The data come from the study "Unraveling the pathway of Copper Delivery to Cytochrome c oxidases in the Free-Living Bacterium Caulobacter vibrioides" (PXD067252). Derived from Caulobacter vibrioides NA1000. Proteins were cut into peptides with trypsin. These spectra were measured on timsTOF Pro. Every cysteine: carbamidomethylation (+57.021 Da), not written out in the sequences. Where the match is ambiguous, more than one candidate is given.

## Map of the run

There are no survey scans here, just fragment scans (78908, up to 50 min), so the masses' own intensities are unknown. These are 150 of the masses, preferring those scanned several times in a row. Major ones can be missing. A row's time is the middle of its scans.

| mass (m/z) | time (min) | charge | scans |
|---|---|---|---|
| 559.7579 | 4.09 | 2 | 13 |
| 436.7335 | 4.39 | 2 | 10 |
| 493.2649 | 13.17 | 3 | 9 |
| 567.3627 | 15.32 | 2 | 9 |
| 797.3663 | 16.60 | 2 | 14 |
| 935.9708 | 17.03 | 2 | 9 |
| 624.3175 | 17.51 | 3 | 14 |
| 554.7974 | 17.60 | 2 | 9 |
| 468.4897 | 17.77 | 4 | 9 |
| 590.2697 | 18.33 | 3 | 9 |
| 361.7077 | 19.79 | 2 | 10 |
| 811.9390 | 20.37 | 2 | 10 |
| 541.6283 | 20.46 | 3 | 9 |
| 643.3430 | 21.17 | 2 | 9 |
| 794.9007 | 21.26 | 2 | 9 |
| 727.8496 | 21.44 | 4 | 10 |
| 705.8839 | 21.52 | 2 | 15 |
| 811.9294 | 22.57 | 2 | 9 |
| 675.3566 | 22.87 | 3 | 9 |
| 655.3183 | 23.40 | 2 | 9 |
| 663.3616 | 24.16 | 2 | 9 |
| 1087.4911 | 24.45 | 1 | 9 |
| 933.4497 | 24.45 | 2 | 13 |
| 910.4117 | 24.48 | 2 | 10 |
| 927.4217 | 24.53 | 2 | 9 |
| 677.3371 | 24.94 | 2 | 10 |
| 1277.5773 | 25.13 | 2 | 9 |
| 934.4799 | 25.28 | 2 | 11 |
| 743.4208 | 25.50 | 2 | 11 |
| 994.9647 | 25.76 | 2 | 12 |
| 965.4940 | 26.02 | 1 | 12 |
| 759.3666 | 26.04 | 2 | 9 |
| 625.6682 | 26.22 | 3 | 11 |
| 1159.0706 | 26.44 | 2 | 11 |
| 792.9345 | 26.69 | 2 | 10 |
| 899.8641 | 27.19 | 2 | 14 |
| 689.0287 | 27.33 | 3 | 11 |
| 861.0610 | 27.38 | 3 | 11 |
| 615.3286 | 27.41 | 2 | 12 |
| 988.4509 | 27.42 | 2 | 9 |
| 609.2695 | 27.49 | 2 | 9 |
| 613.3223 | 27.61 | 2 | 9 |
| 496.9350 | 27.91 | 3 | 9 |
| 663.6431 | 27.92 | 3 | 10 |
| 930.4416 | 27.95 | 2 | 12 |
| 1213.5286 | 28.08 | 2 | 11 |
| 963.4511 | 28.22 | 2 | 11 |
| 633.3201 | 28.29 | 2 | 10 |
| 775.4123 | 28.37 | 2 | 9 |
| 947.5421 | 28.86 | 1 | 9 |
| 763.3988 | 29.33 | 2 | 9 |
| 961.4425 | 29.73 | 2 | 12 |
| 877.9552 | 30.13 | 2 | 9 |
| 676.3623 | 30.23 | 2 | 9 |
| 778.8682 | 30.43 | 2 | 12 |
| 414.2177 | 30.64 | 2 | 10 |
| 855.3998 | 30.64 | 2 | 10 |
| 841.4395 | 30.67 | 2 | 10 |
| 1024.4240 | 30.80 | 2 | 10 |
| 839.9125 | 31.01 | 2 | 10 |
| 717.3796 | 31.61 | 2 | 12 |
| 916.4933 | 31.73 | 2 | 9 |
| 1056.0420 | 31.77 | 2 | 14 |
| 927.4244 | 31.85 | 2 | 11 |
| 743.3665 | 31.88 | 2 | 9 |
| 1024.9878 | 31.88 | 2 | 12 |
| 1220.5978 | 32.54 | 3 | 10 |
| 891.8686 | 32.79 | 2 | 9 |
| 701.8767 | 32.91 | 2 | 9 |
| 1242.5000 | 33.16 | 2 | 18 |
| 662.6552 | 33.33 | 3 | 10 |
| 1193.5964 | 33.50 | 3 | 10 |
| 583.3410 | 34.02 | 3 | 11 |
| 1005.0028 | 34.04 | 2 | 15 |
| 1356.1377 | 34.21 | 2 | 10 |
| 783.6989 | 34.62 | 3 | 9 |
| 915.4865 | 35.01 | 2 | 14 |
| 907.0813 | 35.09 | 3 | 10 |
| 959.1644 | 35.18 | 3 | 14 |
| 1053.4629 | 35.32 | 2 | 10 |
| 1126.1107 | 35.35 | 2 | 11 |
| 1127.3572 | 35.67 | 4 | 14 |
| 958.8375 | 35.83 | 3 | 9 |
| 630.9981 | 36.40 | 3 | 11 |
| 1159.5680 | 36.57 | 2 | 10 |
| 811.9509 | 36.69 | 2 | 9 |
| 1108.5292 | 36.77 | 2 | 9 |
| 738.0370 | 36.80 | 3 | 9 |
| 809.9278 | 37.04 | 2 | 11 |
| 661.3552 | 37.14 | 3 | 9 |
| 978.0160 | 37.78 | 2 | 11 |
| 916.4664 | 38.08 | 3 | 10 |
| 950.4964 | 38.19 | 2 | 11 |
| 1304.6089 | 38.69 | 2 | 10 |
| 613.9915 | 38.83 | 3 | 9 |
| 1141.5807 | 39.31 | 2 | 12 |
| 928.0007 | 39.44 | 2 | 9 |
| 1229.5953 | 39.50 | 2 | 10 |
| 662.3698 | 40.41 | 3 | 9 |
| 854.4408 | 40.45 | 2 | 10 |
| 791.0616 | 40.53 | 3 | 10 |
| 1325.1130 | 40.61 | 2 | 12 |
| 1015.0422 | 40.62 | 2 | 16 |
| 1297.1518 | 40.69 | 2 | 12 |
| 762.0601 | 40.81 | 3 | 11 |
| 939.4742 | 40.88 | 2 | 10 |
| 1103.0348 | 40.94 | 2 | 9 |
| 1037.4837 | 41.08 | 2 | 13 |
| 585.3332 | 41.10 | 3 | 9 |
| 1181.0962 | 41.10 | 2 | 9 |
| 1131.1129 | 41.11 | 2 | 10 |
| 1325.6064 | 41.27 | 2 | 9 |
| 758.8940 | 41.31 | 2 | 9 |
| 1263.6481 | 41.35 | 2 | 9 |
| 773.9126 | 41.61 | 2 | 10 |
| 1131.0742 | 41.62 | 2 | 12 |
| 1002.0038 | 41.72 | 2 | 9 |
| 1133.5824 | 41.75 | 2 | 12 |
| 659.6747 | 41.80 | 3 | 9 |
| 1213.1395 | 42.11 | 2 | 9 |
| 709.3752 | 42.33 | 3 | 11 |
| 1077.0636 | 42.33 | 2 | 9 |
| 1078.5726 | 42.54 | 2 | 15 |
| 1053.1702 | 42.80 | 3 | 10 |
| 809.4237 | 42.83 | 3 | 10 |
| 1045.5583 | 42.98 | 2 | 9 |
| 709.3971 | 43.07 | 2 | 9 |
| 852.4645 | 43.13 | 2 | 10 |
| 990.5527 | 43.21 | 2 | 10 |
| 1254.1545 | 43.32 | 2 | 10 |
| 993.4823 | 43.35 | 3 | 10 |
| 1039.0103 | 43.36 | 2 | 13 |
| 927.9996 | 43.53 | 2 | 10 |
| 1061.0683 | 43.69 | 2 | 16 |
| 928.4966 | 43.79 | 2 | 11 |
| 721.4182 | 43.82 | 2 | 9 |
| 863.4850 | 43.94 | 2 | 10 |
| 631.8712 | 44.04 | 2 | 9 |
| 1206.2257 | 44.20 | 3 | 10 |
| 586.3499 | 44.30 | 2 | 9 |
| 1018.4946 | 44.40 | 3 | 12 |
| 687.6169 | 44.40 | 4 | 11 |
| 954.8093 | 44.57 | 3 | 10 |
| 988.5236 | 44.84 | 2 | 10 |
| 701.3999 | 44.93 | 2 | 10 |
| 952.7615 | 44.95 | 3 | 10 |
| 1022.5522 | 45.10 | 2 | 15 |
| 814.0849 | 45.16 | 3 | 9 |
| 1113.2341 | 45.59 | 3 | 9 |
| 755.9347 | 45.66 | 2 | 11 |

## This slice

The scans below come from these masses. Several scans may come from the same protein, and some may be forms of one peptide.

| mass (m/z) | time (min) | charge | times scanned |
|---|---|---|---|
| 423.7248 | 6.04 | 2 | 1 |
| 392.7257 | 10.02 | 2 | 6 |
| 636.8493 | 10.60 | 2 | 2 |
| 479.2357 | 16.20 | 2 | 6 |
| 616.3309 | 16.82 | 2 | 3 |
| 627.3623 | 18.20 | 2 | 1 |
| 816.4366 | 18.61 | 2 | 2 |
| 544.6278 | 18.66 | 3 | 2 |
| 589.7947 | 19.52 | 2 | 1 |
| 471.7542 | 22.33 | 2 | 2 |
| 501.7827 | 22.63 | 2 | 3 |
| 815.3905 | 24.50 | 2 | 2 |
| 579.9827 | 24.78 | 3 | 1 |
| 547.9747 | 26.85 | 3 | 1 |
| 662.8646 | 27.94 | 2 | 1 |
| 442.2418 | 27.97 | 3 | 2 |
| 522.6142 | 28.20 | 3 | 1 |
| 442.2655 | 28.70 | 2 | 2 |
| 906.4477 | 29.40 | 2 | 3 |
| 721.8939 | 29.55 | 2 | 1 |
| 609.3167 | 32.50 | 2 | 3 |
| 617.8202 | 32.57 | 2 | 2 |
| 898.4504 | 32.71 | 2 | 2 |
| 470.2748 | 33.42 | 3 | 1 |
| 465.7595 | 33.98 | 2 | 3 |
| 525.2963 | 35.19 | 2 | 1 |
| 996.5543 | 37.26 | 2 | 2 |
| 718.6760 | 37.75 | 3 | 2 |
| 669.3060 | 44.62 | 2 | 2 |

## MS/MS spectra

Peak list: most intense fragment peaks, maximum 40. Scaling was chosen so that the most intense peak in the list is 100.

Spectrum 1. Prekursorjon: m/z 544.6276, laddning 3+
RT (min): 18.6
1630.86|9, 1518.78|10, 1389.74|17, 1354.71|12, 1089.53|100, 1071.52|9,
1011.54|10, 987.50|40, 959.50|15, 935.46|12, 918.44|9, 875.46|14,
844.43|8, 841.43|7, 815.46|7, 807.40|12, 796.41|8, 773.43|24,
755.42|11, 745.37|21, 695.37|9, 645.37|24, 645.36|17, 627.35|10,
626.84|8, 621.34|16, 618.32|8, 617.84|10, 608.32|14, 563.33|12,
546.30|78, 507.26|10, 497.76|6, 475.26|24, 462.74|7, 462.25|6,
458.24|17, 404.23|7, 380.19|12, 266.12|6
Peptide matches:
* LEHQLTHQVAAASAR (prob. 0.99)
From: Cyclic-di-GMP phosphodiesterase, flagellum assembly factor TipF (tipF, A0A0H3C7P6)
Fragment annotation: 380.19 (b3+) | 404.23 (y4+) | 475.26 (y5+) | 497.76 (y10-NH3++) | 546.30 (y6+) | 617.84 (y12-H2O++) | 621.34 (b5+) | 626.84 (y12++) | 645.37 (y7+) | 695.37 (y13++) | 755.42 (y8-H2O+) | 773.43 (y8+) | 841.43 (b7-H2O+) | 959.50 (a8+) | 987.50 (b8+) | 1011.54 (y10+) | 1389.74 (y13+) | 1518.78 (y14+)

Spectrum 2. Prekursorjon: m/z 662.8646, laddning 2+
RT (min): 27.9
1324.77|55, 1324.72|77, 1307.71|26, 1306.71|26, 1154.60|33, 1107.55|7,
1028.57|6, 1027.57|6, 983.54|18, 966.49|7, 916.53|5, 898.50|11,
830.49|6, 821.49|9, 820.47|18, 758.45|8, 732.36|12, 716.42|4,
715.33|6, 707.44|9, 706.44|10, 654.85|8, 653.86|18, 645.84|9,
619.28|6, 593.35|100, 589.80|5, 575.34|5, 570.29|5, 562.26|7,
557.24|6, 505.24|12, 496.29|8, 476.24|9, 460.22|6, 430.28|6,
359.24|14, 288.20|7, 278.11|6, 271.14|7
Peptide matches:
* AVGNYNLPHAIR (prob. 0.99)
From: Histidinol-phosphate aminotransferase 1 (hisC1, Q9A671)
Fragment annotation: 271.14 (int VGN) | 278.11 (int NY) | 359.24 (y3+) | 496.29 (y4+) | 505.24 (b5+) | 593.35 (y5+) | 619.28 (b6+) | 653.86 (parent-H2O++) | 706.44 (y6+) | 715.33 (b7-NH3+) | 732.36 (b7+) | 820.47 (y7+) | 966.49 (b9+) | 983.54 (y8+) | 1154.60 (y10+) | 1324.72 (parent+)

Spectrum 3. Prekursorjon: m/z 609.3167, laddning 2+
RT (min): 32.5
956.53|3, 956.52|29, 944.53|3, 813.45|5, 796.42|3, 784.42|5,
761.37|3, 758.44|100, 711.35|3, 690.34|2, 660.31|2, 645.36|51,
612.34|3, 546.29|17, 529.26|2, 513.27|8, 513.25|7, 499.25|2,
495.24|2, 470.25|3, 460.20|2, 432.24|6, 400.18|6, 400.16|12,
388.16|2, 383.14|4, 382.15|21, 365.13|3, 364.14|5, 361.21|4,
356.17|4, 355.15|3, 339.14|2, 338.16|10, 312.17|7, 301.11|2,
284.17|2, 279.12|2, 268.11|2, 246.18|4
Peptide matches: no reliable match

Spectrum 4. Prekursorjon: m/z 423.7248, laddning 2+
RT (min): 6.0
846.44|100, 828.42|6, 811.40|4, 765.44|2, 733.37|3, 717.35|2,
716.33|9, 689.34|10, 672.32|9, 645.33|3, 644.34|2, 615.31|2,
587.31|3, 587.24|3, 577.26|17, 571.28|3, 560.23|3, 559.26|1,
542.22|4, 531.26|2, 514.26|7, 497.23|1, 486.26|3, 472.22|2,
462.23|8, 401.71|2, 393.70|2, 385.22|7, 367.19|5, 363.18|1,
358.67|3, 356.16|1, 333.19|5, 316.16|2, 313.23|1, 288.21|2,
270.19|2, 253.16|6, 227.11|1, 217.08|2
Peptide matches:
* LRDETGR (prob. 0.99)
From: Cyclic-di-GMP phosphodiesterase, flagellum assembly factor TipF (tipF, A0A0H3C7P6)
Fragment annotation: 270.19 (b2+) | 316.16 (y3-NH3+) | 333.19 (y3+) | 358.67 (y6-NH3++) | 367.19 (y6++) | 385.22 (b3+) | 462.23 (y4+) | 486.26 (a4+) | 497.23 (b4-NH3+) | 514.26 (b4+) | 560.23 (y5-NH3+) | 577.26 (y5+) | 587.31 (a5+) | 615.31 (b5+) | 716.33 (y6-NH3+) | 846.44 (parent+)

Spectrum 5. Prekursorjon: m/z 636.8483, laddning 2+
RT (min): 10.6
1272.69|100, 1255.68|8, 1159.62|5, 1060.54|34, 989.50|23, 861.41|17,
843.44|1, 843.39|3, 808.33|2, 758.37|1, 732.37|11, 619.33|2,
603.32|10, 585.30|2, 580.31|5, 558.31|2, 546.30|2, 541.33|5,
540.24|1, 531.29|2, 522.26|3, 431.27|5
Peptide matches:
* LVAKEEGDKQR (prob. 0.99)
From: Protein RecA (recA, B8H3I7)
Fragment annotation: 431.27 (y3+) | 522.26 (y9-NH3++) | 541.33 (b5+) | 546.30 (y4+) | 580.31 (y10++) | 603.32 (y5+) | 732.37 (y6+) | 843.39 (y7-H2O+) | 861.41 (y7+) | 989.50 (y8+) | 1060.54 (y9+) | 1159.62 (y10+) | 1272.69 (parent+)

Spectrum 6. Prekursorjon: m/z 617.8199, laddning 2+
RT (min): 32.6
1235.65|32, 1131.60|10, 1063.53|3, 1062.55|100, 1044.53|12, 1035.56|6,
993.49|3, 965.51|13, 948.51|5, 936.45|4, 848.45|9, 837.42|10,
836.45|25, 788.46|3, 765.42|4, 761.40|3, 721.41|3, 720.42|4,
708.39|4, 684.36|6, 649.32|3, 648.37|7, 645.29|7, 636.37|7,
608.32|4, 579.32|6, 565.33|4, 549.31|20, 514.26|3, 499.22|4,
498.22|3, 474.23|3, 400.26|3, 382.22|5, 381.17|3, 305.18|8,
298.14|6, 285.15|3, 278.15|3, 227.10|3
Peptide matches:
* TAPEAEAFLASK (prob. 0.99)
From: Histidinol-phosphate aminotransferase 1 (hisC1, Q9A671)
Fragment annotation: 227.10 (int PE) | 298.14 (int APE) | 305.18 (y3+) | 381.17 (b4-H2O+) | 400.26 (y4-H2O+) | 498.22 (int PEAEA) | 565.33 (y5+) | 636.37 (y6+) | 645.29 (int PEAEAF) | 765.42 (y7+) | 836.45 (y8+) | 965.51 (y9+) | 1044.53 (y10-H2O+) | 1062.55 (y10+)
Apparently also in the isolation window: TPSVEAVPAFSK (2+, m/z 616.83): 549.31 (y5+) | 648.37 (y6+) | 684.36 (b7+) | 848.45 (y8+) | 1131.60 (y11+)

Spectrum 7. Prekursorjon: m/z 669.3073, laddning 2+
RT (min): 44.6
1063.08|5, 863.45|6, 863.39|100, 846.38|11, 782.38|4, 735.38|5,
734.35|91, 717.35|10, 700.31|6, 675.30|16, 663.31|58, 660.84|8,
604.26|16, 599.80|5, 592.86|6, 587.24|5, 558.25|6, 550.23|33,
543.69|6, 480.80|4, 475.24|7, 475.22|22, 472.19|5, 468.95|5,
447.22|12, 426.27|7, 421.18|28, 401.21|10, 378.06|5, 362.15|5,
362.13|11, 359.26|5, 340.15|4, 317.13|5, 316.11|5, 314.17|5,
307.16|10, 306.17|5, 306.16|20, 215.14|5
Peptide matches:
* (pyro)-QSYIEALEDMR (prob. 0.99)
From: Helix-turn-helix DNA-binding protein RodZ (rodZ, A0A0H3C4V7)
Fragment annotation: 306.16 (y2+) | 314.17 (int IEA) | 362.13 (b3+) | 421.18 (y3+) | 447.22 (a4+) | 475.22 (b4+) | 550.23 (y4+) | 587.24 (b5-NH3+) | 604.26 (b5+) | 663.31 (y5+) | 675.30 (b6+) | 734.35 (y6+) | 846.38 (y7-NH3+) | 863.39 (y7+)

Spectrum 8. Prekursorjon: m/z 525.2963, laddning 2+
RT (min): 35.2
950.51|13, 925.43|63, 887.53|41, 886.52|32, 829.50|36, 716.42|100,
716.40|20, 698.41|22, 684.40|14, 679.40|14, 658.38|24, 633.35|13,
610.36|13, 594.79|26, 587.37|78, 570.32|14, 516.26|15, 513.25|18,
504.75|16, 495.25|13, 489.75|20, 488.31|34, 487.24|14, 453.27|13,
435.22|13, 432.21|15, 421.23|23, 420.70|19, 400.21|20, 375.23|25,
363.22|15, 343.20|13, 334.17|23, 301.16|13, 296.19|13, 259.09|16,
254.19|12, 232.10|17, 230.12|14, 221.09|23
Peptide matches:
* YGIEVIVEK (prob. 0.99)
From: Cyclic-di-GMP phosphodiesterase, flagellum assembly factor TipF (tipF, A0A0H3C7P6)
Fragment annotation: 221.09 (b2+) | 334.17 (b3+) | 375.23 (y3+) | 488.31 (y4+) | 587.37 (y5+) | 698.41 (y6-H2O+) | 716.42 (y6+) | 829.50 (y7+) | 886.52 (y8+)

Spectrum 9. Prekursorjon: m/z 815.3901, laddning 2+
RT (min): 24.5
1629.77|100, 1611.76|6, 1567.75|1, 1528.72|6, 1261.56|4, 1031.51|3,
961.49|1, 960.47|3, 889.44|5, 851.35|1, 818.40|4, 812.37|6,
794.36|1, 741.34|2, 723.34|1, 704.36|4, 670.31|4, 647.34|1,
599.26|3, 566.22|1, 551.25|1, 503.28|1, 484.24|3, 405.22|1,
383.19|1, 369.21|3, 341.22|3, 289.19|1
Peptide matches:
* TPGLDDAAANGGSVDAAK (prob. 0.99)
From: Helix-turn-helix DNA-binding protein RodZ (rodZ, A0A0H3C4V7)
Fragment annotation: 289.19 (y3+) | 341.22 (a4+) | 369.21 (b4+) | 383.19 (int PGLD) | 484.24 (b5+) | 503.28 (y5+) | 599.26 (b6+) | 647.34 (y7+) | 670.31 (b7+) | 704.36 (y8+) | 723.34 (b8-H2O+) | 741.34 (b8+) | 794.36 (b9-H2O+) | 812.37 (b9+) | 818.40 (y9+) | 889.44 (y10+) | 960.47 (y11+) | 1031.51 (y12+) | 1261.56 (y14+) | 1528.72 (y17+) | 1629.77 (parent+)

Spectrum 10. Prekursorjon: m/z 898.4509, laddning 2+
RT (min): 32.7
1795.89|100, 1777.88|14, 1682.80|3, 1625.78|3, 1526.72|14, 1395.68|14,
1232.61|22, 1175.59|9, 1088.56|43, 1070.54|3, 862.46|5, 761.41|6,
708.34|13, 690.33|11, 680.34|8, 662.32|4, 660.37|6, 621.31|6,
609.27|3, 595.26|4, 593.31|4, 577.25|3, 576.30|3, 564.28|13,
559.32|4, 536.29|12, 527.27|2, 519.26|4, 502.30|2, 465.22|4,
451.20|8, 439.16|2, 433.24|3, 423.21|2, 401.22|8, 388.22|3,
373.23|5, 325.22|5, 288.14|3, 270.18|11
Peptide matches:
* IGVMYGSPETTTGGNALK (prob. 0.99)
From: Protein RecA (recA, B8H3I7)
Fragment annotation: 270.18 (b3+) | 288.14 (int GVM) | 373.23 (a4+) | 401.22 (b4+) | 439.16 (int MYGS) | 451.20 (int GVMY) | 502.30 (y5+) | 536.29 (a5+) | 559.32 (y6+) | 564.28 (b5+) | 593.31 (a6+) | 621.31 (b6+) | 660.37 (y7+) | 680.34 (a7+) | 690.33 (b7-H2O+) | 708.34 (b7+) | 761.41 (y8+) | 862.46 (y9+) | 1070.54 (y11-H2O+) | 1088.56 (y11+) | 1175.59 (y12+) | 1232.61 (y13+) | 1395.68 (y14+) | 1526.72 (y15+) | 1625.78 (y16+) | 1682.80 (y17+) | 1795.89 (parent+)

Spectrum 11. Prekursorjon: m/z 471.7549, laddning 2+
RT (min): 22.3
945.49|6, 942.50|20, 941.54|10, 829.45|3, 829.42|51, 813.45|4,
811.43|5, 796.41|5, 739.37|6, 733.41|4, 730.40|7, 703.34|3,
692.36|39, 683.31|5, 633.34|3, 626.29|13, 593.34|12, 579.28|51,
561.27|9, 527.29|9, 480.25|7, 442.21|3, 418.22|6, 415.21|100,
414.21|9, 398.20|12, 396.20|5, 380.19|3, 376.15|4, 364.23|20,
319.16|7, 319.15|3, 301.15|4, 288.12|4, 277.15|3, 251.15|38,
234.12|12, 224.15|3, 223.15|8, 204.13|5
Peptide matches:
* LHIYPDGK (prob. 0.99)
From: Histidinol-phosphate aminotransferase 1 (hisC1, Q9A671)
Fragment annotation: 204.13 (y2+) | 223.15 (a2+) | 251.15 (b2+) | 277.15 (int IY) | 301.15 (y3-H2O+) | 319.16 (y3+) | 364.23 (b3+) | 376.15 (int YPD) | 398.20 (y4-H2O+) | 414.21 (int HIY) | 415.21 (y7++) | 527.29 (b4+) | 561.27 (y5-H2O+) | 579.28 (y5+) | 692.36 (y6+) | 739.37 (b6+) | 796.41 (b7+) | 829.42 (y7+) | 942.50 (parent+)

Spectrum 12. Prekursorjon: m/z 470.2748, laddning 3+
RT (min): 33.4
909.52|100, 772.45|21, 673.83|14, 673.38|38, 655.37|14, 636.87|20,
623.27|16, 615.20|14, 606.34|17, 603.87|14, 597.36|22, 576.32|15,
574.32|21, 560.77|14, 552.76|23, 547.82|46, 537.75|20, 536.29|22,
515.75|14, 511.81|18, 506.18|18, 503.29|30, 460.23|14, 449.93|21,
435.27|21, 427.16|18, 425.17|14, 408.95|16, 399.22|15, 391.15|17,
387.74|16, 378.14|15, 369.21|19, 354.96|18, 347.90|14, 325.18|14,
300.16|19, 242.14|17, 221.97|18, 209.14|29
Peptide matches:
* TTLALHVVAEVQK (prob. 0.99)
From: Protein RecA (recA, B8H3I7)
Fragment annotation: 369.21 (b4-H2O+) | 399.22 (int VVAE) | 435.27 (int LALH) | 503.29 (y4+) | 511.81 (y9++) | 574.32 (y5+) | 603.87 (y11++) | 655.37 (y6-H2O+) | 673.38 (y6+) | 772.45 (y7+) | 909.52 (y8+)

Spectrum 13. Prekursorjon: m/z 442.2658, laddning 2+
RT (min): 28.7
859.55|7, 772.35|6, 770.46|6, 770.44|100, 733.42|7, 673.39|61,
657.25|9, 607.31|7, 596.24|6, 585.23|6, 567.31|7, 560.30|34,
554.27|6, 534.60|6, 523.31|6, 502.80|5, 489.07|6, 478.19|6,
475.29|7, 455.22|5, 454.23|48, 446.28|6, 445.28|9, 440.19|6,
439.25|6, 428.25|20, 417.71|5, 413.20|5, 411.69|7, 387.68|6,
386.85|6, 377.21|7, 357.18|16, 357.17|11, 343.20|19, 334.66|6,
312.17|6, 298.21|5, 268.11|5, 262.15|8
Peptide matches:
* IPLDQIGK (prob. 0.99)
From: Cation/multidrug efflux pump acrB4 (acrB4, A0A0H3C9A9)
Fragment annotation: 377.21 (y7-NH3++) | 428.25 (y4-NH3+) | 439.25 (b4+) | 445.28 (y4+) | 454.23 (int PLDQ) | 560.30 (y5+) | 567.31 (b5+) | 673.39 (y6+) | 770.44 (y7+)

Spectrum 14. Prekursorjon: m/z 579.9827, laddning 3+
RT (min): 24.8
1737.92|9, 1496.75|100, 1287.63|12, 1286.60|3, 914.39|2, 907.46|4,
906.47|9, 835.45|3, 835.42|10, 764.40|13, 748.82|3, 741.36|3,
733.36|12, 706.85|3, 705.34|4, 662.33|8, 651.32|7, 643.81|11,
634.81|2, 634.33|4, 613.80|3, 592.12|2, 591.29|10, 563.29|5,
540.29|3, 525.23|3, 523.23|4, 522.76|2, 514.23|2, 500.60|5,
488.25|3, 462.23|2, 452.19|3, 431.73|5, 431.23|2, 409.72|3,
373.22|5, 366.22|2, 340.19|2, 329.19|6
Peptide matches:
* IKPIEGGHAAIYDTPR (prob. 0.99)
From: Cation/multidrug efflux pump acrB4 (acrB4, A0A0H3C9A9)
Fragment annotation: 373.22 (y3+) | 488.25 (y4+) | 591.29 (int PIEGGH) | 634.81 (y12-H2O++) | 643.81 (y12++) | 651.32 (y5+) | 764.40 (y6+) | 835.42 (y7+) | 906.47 (y8+) | 1286.60 (y12+) | 1496.75 (y14+) | 1737.92 (parent+)

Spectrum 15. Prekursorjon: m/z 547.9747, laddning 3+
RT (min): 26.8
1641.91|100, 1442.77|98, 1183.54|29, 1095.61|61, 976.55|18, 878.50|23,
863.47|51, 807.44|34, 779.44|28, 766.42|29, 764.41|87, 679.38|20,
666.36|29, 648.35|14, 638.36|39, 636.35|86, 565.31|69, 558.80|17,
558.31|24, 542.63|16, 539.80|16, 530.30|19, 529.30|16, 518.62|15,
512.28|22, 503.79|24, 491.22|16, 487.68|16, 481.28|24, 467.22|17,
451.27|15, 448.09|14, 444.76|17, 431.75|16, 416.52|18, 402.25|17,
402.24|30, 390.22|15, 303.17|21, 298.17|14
Peptide matches:
* AKETVHIVQAYVAGR (prob. 0.99)
From: Uncharacterized protein (CCNA_02748, A0A0H3C9W7)
Fragment annotation: 390.22 (b7++) | 402.24 (y4+) | 503.79 (b9++) | 512.28 (b5-NH3+) | 529.30 (b5+) | 530.30 (b10-H2O++) | 565.31 (y5+) | 636.35 (y6+) | 638.36 (a6+) | 648.35 (b6-H2O+) | 666.36 (b6+) | 764.41 (y7+) | 779.44 (b7+) | 863.47 (y8+) | 878.50 (b8+) | 976.55 (y9+) | 1442.77 (y13+)

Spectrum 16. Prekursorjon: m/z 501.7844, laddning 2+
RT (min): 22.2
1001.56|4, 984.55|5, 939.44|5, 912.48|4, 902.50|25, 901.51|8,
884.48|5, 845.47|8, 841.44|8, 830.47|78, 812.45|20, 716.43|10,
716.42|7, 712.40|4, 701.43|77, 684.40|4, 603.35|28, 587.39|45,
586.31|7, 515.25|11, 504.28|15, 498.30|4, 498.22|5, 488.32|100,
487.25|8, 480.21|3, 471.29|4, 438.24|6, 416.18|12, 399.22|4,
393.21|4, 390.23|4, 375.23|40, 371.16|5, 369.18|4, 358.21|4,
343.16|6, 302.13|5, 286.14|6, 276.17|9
Peptide matches:
* TAENVIVTR (prob. 0.99)
From: Histidinol-phosphate aminotransferase 1 (hisC1, Q9A671)
Fragment annotation: 276.17 (y2+) | 302.13 (b3+) | 343.16 (int ENV) | 358.21 (y3-NH3+) | 375.23 (y3+) | 416.18 (b4+) | 471.29 (y4-NH3+) | 487.25 (a5+) | 488.32 (y4+) | 498.22 (b5-NH3+) | 515.25 (b5+) | 587.39 (y5+) | 684.40 (y6-NH3+) | 701.43 (y6+) | 830.47 (y7+) | 884.48 (y8-NH3+) | 901.51 (y8+)
Apparently also in the isolation window: VGEIVNGSVK (2+, m/z 501.28): 286.14 (b3+) | 390.23 (y4+) | 399.22 (b4+) | 504.28 (y5+) | 603.35 (y6+) | 716.43 (y7+) | 845.47 (y8+) | 902.50 (y9+)

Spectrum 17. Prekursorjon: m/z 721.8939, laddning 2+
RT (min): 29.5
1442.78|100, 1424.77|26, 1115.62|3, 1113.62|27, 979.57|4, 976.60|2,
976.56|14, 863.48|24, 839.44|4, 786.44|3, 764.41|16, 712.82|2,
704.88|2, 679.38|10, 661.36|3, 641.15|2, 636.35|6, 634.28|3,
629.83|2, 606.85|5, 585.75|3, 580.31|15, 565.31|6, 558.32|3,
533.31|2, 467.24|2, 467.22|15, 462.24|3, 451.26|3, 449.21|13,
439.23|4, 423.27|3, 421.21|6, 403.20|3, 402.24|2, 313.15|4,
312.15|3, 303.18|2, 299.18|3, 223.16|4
Relative to scan 15, the neutral mass is about 199.13 Da lighter. Shared peaks include scan 15's y4+, y5+, y6+, y7+, y8+ and y9+. Shifted by that mass: scan 15's b7+ to 580.31 (b5+ here), b8+ to 679.38 (b6+ here).
Peptide matches:
* ETVHIVQAYVAGR (prob. 0.99)
From: Uncharacterized protein (CCNA_02748, A0A0H3C9W7)
Fragment annotation: 303.18 (y3+) | 312.15 (b3-H2O+) | 402.24 (y4+) | 439.23 (a4+) | 449.21 (b4-H2O+) | 462.24 (int VQAY) | 467.22 (b4+) | 565.31 (y5+) | 580.31 (b5+) | 606.85 (y11++) | 636.35 (y6+) | 661.36 (b6-H2O+) | 679.38 (b6+) | 764.41 (y7+) | 863.48 (y8+) | 976.56 (y9+) | 1113.62 (y10+) | 1442.78 (parent+)

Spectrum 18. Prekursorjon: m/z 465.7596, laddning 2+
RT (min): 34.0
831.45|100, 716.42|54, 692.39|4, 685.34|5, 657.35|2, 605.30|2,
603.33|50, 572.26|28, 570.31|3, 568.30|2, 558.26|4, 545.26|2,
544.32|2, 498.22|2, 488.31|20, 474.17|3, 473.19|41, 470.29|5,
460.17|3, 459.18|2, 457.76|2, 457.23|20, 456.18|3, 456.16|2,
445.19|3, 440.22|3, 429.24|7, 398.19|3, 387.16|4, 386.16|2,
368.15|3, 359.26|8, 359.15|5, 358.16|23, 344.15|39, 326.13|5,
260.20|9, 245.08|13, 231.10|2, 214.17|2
Peptide matches:
* VDIDEVIK (prob. 0.99)
From: Histidinol-phosphate aminotransferase 1 (hisC1, Q9A671)
Fragment annotation: 245.08 (int DE) | 260.20 (y2+) | 344.15 (int DID) | 358.16 (int IDE) | 359.26 (y3+) | 457.23 (int IDEV) | 470.29 (y4-H2O+) | 473.19 (int DIDE) | 488.31 (y4+) | 572.26 (b5+) | 603.33 (y5+) | 716.42 (y6+) | 831.45 (y7+)

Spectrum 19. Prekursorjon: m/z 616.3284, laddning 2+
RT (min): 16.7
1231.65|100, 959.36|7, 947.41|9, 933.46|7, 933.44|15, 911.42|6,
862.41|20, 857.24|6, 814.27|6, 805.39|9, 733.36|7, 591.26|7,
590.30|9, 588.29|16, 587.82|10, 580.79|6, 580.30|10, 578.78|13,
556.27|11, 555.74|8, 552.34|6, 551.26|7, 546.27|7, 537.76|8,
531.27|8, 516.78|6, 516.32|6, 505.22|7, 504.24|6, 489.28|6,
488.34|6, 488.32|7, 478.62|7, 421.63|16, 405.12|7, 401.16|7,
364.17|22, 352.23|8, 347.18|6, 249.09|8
Peptide matches:
* GLKAEQQIGCK (prob. 0.99)
From: Uncharacterized protein (CCNA_02748, A0A0H3C9W7)
Fragment annotation: 352.23 (b4-H2O+) | 364.17 (y3+) | 531.27 (y9++) | 587.82 (y10++) | 588.29 (y5-NH3+) | 733.36 (y6+) | 862.41 (y7+) | 933.44 (y8+) | 1231.65 (parent+)

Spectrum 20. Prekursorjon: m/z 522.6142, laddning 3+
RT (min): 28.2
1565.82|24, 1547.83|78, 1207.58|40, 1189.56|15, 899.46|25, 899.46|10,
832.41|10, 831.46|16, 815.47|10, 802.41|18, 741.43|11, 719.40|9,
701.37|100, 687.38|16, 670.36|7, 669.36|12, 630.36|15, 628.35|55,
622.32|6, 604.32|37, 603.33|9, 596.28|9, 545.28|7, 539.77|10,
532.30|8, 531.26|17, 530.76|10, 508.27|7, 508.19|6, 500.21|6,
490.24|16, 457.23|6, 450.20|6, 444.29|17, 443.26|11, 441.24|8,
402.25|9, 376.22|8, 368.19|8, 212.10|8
Compared with scan 18, this peptide measures about 635.32 Da heavier. The peaks in common include scan 18's y5+ and y7+. Shifted by that mass: that scan's b5+ to 1207.58 (b10+ here).
Peptide matches:
* EVNHRVDIDEVIK (prob. 0.90)
From: Histidinol-phosphate aminotransferase 1 (hisC1, Q9A671)
Fragment annotation: 457.23 (int IDEV) | 530.76 (b9-H2O++) | 531.26 (b9-NH3++) | 539.77 (b9++) | 603.33 (y5+) | 669.36 (y11++) | 701.37 (b12-H2O++) | 831.46 (y7+) | 832.41 (b7-H2O+) | 1189.56 (b10-H2O+) | 1207.58 (b10+)

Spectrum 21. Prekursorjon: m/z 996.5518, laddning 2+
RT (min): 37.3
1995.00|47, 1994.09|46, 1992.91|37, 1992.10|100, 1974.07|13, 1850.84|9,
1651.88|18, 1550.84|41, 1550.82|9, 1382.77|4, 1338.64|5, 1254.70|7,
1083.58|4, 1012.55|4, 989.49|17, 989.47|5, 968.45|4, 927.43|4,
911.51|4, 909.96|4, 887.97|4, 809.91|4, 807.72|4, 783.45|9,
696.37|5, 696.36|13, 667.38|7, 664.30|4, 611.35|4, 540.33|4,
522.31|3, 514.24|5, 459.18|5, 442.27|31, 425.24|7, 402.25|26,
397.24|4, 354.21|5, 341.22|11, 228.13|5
Peptide matches:
* NLITPAGAIETQGPQVQVR (prob. 0.99)
From: Cation/multidrug efflux pump acrB4 (acrB4, A0A0H3C9A9)
Fragment annotation: 228.13 (b2+) | 341.22 (b3+) | 402.25 (y3+) | 425.24 (b4-NH3+) | 442.27 (b4+) | 667.38 (b7+) | 783.45 (y7+) | 911.51 (y8+) | 1012.55 (y9+) | 1254.70 (y11+) | 1550.84 (y15+) | 1651.88 (y16+) | 1992.10 (parent+)

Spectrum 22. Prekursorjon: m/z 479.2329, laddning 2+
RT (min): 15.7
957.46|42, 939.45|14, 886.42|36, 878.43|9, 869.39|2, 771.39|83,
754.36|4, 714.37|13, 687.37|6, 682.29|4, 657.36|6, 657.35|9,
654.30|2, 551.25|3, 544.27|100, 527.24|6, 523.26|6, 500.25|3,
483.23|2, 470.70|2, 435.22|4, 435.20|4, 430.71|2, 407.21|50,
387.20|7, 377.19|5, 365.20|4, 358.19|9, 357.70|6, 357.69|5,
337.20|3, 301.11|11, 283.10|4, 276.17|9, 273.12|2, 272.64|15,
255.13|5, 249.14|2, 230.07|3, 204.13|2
Peptide matches:
* ADGGIHMTR (prob. 0.99)
From: Helix-turn-helix DNA-binding protein RodZ (rodZ, A0A0H3C4V7)
Fragment annotation: 230.07 (int DGG) | 272.64 (y4++) | 276.17 (y2+) | 283.10 (b4-H2O+) | 301.11 (b4+) | 357.69 (y6++) | 377.19 (y7-H2O++) | 407.21 (y3+) | 435.20 (y8-NH3++) | 523.26 (a6+) | 527.24 (y4-NH3+) | 544.27 (y4+) | 551.25 (b6+) | 654.30 (a7+) | 657.35 (y5+) | 682.29 (b7+) | 714.37 (y6+) | 754.36 (y7-NH3+) | 771.39 (y7+) | 869.39 (y8-NH3+) | 886.42 (y8+) | 957.46 (parent+)

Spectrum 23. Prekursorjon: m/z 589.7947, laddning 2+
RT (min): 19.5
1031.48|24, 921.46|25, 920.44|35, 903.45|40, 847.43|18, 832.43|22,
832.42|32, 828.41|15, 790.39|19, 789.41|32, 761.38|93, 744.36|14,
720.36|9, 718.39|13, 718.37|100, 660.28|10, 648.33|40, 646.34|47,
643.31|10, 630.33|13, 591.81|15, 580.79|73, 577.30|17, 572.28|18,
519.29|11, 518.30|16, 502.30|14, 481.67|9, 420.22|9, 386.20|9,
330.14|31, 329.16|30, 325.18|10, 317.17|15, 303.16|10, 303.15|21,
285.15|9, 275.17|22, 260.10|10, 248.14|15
Peptide matches:
* QFAADGSVQGAK (prob. 0.99)
From: Cation/multidrug efflux pump acrB4 (acrB4, A0A0H3C9A9)
Fragment annotation: 248.14 (a2+) | 275.17 (y3+) | 329.16 (b3-H2O+) | 330.14 (b3-NH3+) | 386.20 (y4-NH3+) | 502.30 (y5+) | 580.79 (parent-H2O++) | 646.34 (y7+) | 761.38 (y8+) | 832.42 (y9+) | 903.45 (y10+)
Apparently also in the isolation window: KSTPYAAQMAAEDAGKK (3+, m/z 589.63): 518.30 (y5+) | 648.33 (b6+) | 718.37 (y7+) | 847.43 (b8+) | 920.44 (y9+)

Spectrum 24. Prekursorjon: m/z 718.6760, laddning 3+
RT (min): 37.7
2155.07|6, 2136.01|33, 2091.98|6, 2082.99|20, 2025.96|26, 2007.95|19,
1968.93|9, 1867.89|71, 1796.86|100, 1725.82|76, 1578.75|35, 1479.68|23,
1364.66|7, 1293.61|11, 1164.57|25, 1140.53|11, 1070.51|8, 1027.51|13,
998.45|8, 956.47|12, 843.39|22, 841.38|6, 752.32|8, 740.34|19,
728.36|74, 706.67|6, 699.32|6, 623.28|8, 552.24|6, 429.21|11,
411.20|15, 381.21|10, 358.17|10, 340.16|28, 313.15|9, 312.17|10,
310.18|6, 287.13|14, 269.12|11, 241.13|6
Peptide matches:
* AGGTAAFVDAEHALDPSYAYK (prob. 0.99)
From: Protein RecA (recA, B8H3I7)
Fragment annotation: 269.12 (b4-H2O+) | 287.13 (b4+) | 310.18 (y2+) | 340.16 (b5-H2O+) | 358.17 (b5+) | 381.21 (y3+) | 411.20 (b6-H2O+) | 429.21 (b6+) | 728.36 (y6+) | 740.34 (y13++) | 843.39 (y7+) | 956.47 (y8+) | 1027.51 (y9+) | 1164.57 (y10+) | 1293.61 (y11+) | 1364.66 (y12+) | 1479.68 (y13+) | 1578.75 (y14+) | 1725.82 (y15+) | 1796.86 (y16+) | 1867.89 (y17+) | 1968.93 (y18+) | 2007.95 (y19-H2O+) | 2025.96 (y19+) | 2082.99 (y20+)

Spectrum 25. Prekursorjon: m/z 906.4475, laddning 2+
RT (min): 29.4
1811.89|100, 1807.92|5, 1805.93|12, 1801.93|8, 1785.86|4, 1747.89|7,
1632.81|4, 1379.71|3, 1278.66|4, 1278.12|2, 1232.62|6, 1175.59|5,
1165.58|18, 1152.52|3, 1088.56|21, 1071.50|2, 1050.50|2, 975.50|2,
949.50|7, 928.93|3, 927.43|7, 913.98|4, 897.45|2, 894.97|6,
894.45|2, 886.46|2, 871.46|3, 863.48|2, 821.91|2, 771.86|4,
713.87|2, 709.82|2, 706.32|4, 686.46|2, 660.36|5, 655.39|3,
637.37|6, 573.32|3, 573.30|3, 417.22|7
Against scan 10, this peptide measures about 15.99 Da heavier. Shared peaks include scan 10's y7+, y11+, y12+ and y13+. Shifted by that mass: that scan's b4+ to 417.22.
Peptide matches:
* IGVM(ox)YGSPETTTGGNALK (prob. 0.90)
From: Protein RecA (recA, B8H3I7)
Fragment annotation: 417.22 (b4+) | 660.36 (y7+) | 706.32 (b7-H2O+) | 771.86 (y15++) | 897.45 (parent-H2O++) | 1088.56 (y11+) | 1152.52 (b11+) | 1175.59 (y12+) | 1232.62 (y13+) | 1811.89 (parent+)

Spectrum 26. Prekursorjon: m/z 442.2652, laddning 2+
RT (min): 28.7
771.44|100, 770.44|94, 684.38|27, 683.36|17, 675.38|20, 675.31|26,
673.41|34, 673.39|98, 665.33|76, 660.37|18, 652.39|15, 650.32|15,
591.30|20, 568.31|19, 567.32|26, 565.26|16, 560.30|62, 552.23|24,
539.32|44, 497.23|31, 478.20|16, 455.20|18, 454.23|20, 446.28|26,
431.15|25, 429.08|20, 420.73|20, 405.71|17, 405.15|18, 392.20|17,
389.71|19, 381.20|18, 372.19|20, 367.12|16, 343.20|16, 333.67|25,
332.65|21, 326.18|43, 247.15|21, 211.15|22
Same precursor as scan 13 and at about the same time. Shared peaks include that scan's b5+, y5+, y6+ and y7+.
Peptide matches:
* IPLDQIGK (prob. 0.98)
From: Cation/multidrug efflux pump acrB4 (acrB4, A0A0H3C9A9)
Fragment annotation: 211.15 (b2+) | 454.23 (int PLDQ) | 539.32 (a5+) | 560.30 (y5+) | 567.32 (b5+) | 673.39 (y6+) | 770.44 (y7+)

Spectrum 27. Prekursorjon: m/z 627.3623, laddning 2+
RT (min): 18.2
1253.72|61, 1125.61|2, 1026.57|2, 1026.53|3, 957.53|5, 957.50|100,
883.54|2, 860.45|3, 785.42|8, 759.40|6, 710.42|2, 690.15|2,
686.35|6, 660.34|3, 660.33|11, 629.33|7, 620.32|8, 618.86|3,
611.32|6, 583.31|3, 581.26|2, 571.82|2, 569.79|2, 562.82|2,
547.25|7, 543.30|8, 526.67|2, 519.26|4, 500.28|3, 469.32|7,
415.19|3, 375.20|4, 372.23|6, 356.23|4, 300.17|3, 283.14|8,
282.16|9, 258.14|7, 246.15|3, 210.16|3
Peptide matches:
* KVQIVGEQPQK (prob. 0.99)
From: Cation/multidrug efflux pump acrB4 (acrB4, A0A0H3C9A9)
Fragment annotation: 210.16 (b2-H2O+) | 258.14 (y2-NH3+) | 356.23 (b3+) | 372.23 (y3+) | 469.32 (b4+) | 500.28 (y4+) | 611.32 (y5-H2O+) | 618.86 (parent-NH3++) | 629.33 (y5+) | 686.35 (y6+) | 785.42 (y7+) | 1026.57 (y9+)

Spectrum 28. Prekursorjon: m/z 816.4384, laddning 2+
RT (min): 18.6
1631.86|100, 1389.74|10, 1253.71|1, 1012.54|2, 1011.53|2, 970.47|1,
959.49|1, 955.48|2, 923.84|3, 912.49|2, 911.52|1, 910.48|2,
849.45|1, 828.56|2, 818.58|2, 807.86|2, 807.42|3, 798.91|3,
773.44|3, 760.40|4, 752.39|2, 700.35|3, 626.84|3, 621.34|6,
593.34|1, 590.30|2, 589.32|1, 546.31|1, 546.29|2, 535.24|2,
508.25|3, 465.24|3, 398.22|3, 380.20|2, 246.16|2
Same neutral mass as scan 1, in a different charge state and at about the same time. Shared peaks include scan 1's b3+, b5+, y6+, y8+, y10+, y12++ and y13+.
Peptide matches:
* LEHQLTHQVAAASAR (prob. 0.99)
From: Cyclic-di-GMP phosphodiesterase, flagellum assembly factor TipF (tipF, A0A0H3C7P6)
Fragment annotation: 246.16 (y2+) | 380.20 (b3+) | 508.25 (b4+) | 546.29 (y6+) | 593.34 (a5+) | 621.34 (b5+) | 626.84 (y12++) | 773.44 (y8+) | 807.42 (parent-H2O++) | 910.48 (y9+) | 970.47 (b8-NH3+) | 1011.53 (y10+) | 1012.54 (y10+ isotope) | 1389.74 (y13+) | 1631.86 (parent+)

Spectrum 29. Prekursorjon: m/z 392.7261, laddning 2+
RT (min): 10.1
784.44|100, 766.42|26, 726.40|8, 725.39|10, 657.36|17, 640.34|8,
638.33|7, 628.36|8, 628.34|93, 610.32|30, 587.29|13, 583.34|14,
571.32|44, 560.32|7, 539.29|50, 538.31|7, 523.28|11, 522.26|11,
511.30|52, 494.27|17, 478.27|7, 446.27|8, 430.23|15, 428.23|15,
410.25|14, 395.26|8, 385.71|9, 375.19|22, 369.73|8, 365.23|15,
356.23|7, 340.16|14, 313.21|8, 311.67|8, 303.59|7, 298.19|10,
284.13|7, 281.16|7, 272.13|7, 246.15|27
Peptide matches:
* RGPVEAR (prob. 0.99)
From: Cyclic-di-GMP phosphodiesterase, flagellum assembly factor TipF (tipF, A0A0H3C7P6)
Fragment annotation: 246.15 (y2+) | 375.19 (y3+) | 410.25 (b4+) | 511.30 (a5+) | 522.26 (b5-NH3+) | 539.29 (b5+) | 571.32 (y5+) | 610.32 (b6+) | 628.34 (y6+)

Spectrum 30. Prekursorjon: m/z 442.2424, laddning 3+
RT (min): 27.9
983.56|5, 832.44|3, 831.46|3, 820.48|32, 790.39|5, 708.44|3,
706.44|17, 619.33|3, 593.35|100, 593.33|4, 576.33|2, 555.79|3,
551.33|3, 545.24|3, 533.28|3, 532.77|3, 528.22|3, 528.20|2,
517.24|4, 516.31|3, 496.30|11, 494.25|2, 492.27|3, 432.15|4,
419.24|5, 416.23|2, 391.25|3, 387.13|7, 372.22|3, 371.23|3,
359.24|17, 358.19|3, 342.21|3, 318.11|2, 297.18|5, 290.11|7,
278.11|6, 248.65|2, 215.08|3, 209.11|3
The same neutral mass as scan 2, at another charge and at about the same time. The peaks in common include scan 2's y3+, y4+, y5+, y6+, y7+ and y8+.
Peptide matches:
* AVGNYNLPHAIR (prob. 0.99)
From: Histidinol-phosphate aminotransferase 1 (hisC1, Q9A671)
Fragment annotation: 248.65 (y4++) | 278.11 (int NY) | 297.18 (y5++) | 342.21 (y3-NH3+) | 359.24 (y3+) | 492.27 (y8++) | 496.30 (y4+) | 576.33 (y5-NH3+) | 593.35 (y5+) | 706.44 (y6+) | 820.48 (y7+) | 983.56 (y8+)

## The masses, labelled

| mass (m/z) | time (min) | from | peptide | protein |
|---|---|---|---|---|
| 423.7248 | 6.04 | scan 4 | LRDETGR | tipF |
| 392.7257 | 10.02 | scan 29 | RGPVEAR | tipF |
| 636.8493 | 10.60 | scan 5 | LVAKEEGDKQR | recA |
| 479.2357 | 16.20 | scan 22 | ADGGIHMTR | rodZ |
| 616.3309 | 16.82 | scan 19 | GLKAEQQIGCK | Uncharacterized protein (A0A0H3C9W7) |
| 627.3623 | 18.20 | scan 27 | KVQIVGEQPQK | acrB4 |
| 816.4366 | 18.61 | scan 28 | LEHQLTHQVAAASAR | tipF |
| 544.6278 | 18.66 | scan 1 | LEHQLTHQVAAASAR | tipF |
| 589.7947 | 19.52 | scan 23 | QFAADGSVQGAK | acrB4 |
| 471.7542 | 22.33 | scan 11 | LHIYPDGK | hisC1 |
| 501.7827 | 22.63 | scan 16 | TAENVIVTR | hisC1 |
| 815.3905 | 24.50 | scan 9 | TPGLDDAAANGGSVDAAK | rodZ |
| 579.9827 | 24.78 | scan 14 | IKPIEGGHAAIYDTPR | acrB4 |
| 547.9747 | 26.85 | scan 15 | AKETVHIVQAYVAGR | Uncharacterized protein (A0A0H3C9W7) |
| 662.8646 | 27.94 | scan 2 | AVGNYNLPHAIR | hisC1 |
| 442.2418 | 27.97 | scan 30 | AVGNYNLPHAIR | hisC1 |
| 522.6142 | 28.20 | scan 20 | EVNHRVDIDEVIK | hisC1 |
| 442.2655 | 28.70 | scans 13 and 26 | IPLDQIGK | acrB4 |
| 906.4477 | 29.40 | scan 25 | IGVM(ox)YGSPETTTGGNALK | recA |
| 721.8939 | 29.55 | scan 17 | ETVHIVQAYVAGR | Uncharacterized protein (A0A0H3C9W7) |
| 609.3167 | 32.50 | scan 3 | unassigned | - |
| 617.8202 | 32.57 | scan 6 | TAPEAEAFLASK | hisC1 |
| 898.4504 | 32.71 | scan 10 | IGVMYGSPETTTGGNALK | recA |
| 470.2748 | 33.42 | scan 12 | TTLALHVVAEVQK | recA |
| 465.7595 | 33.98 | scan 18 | VDIDEVIK | hisC1 |
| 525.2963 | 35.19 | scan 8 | YGIEVIVEK | tipF |
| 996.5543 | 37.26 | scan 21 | NLITPAGAIETQGPQVQVR | acrB4 |
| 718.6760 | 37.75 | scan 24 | AGGTAAFVDAEHALDPSYAYK | recA |
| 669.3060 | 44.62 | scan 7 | (pyro)-QSYIEALEDMR | rodZ |

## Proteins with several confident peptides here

- Scans 1, 4, 8, 28 and 29: 4 peptides of Cyclic-di-GMP phosphodiesterase, flagellum assembly factor TipF (tipF, A0A0H3C7P6). These scans cover residues 152-166, 216-222, 310-316 and 389-397 of its 452 residues.
- Scans 2, 6, 11, 16, 18, 20 and 30: 6 peptides of Histidinol-phosphate aminotransferase 1 (hisC1, Q9A671). These scans cover residues 52-59, 128-140, 204-212, 309-320 and 326-337 of its 359 residues.
- Scans 5, 10, 12, 24 and 25: 4 peptides of Protein RecA (recA, B8H3I7). These scans cover residues 9-19, 84-117 and 210-227 of its 356 residues.
- Scans 7, 9 and 22: 3 peptides of Helix-turn-helix DNA-binding protein RodZ (rodZ, A0A0H3C4V7). These scans cover residues 63-73, 204-221 and 281-289 of its 354 residues.
- Scans 13, 14, 21, 23, 26 and 27: 5 peptides of Cation/multidrug efflux pump acrB4 (acrB4, A0A0H3C9A9). These scans cover residues 176-186, 214-232, 494-509, 639-650 and 781-788 of its 1032 residues.
- Scans 15, 17 and 19: 3 peptides of Uncharacterized protein (CCNA_02748, A0A0H3C9W7). These scans cover residues 2-16 and 19-29 of its 82 residues.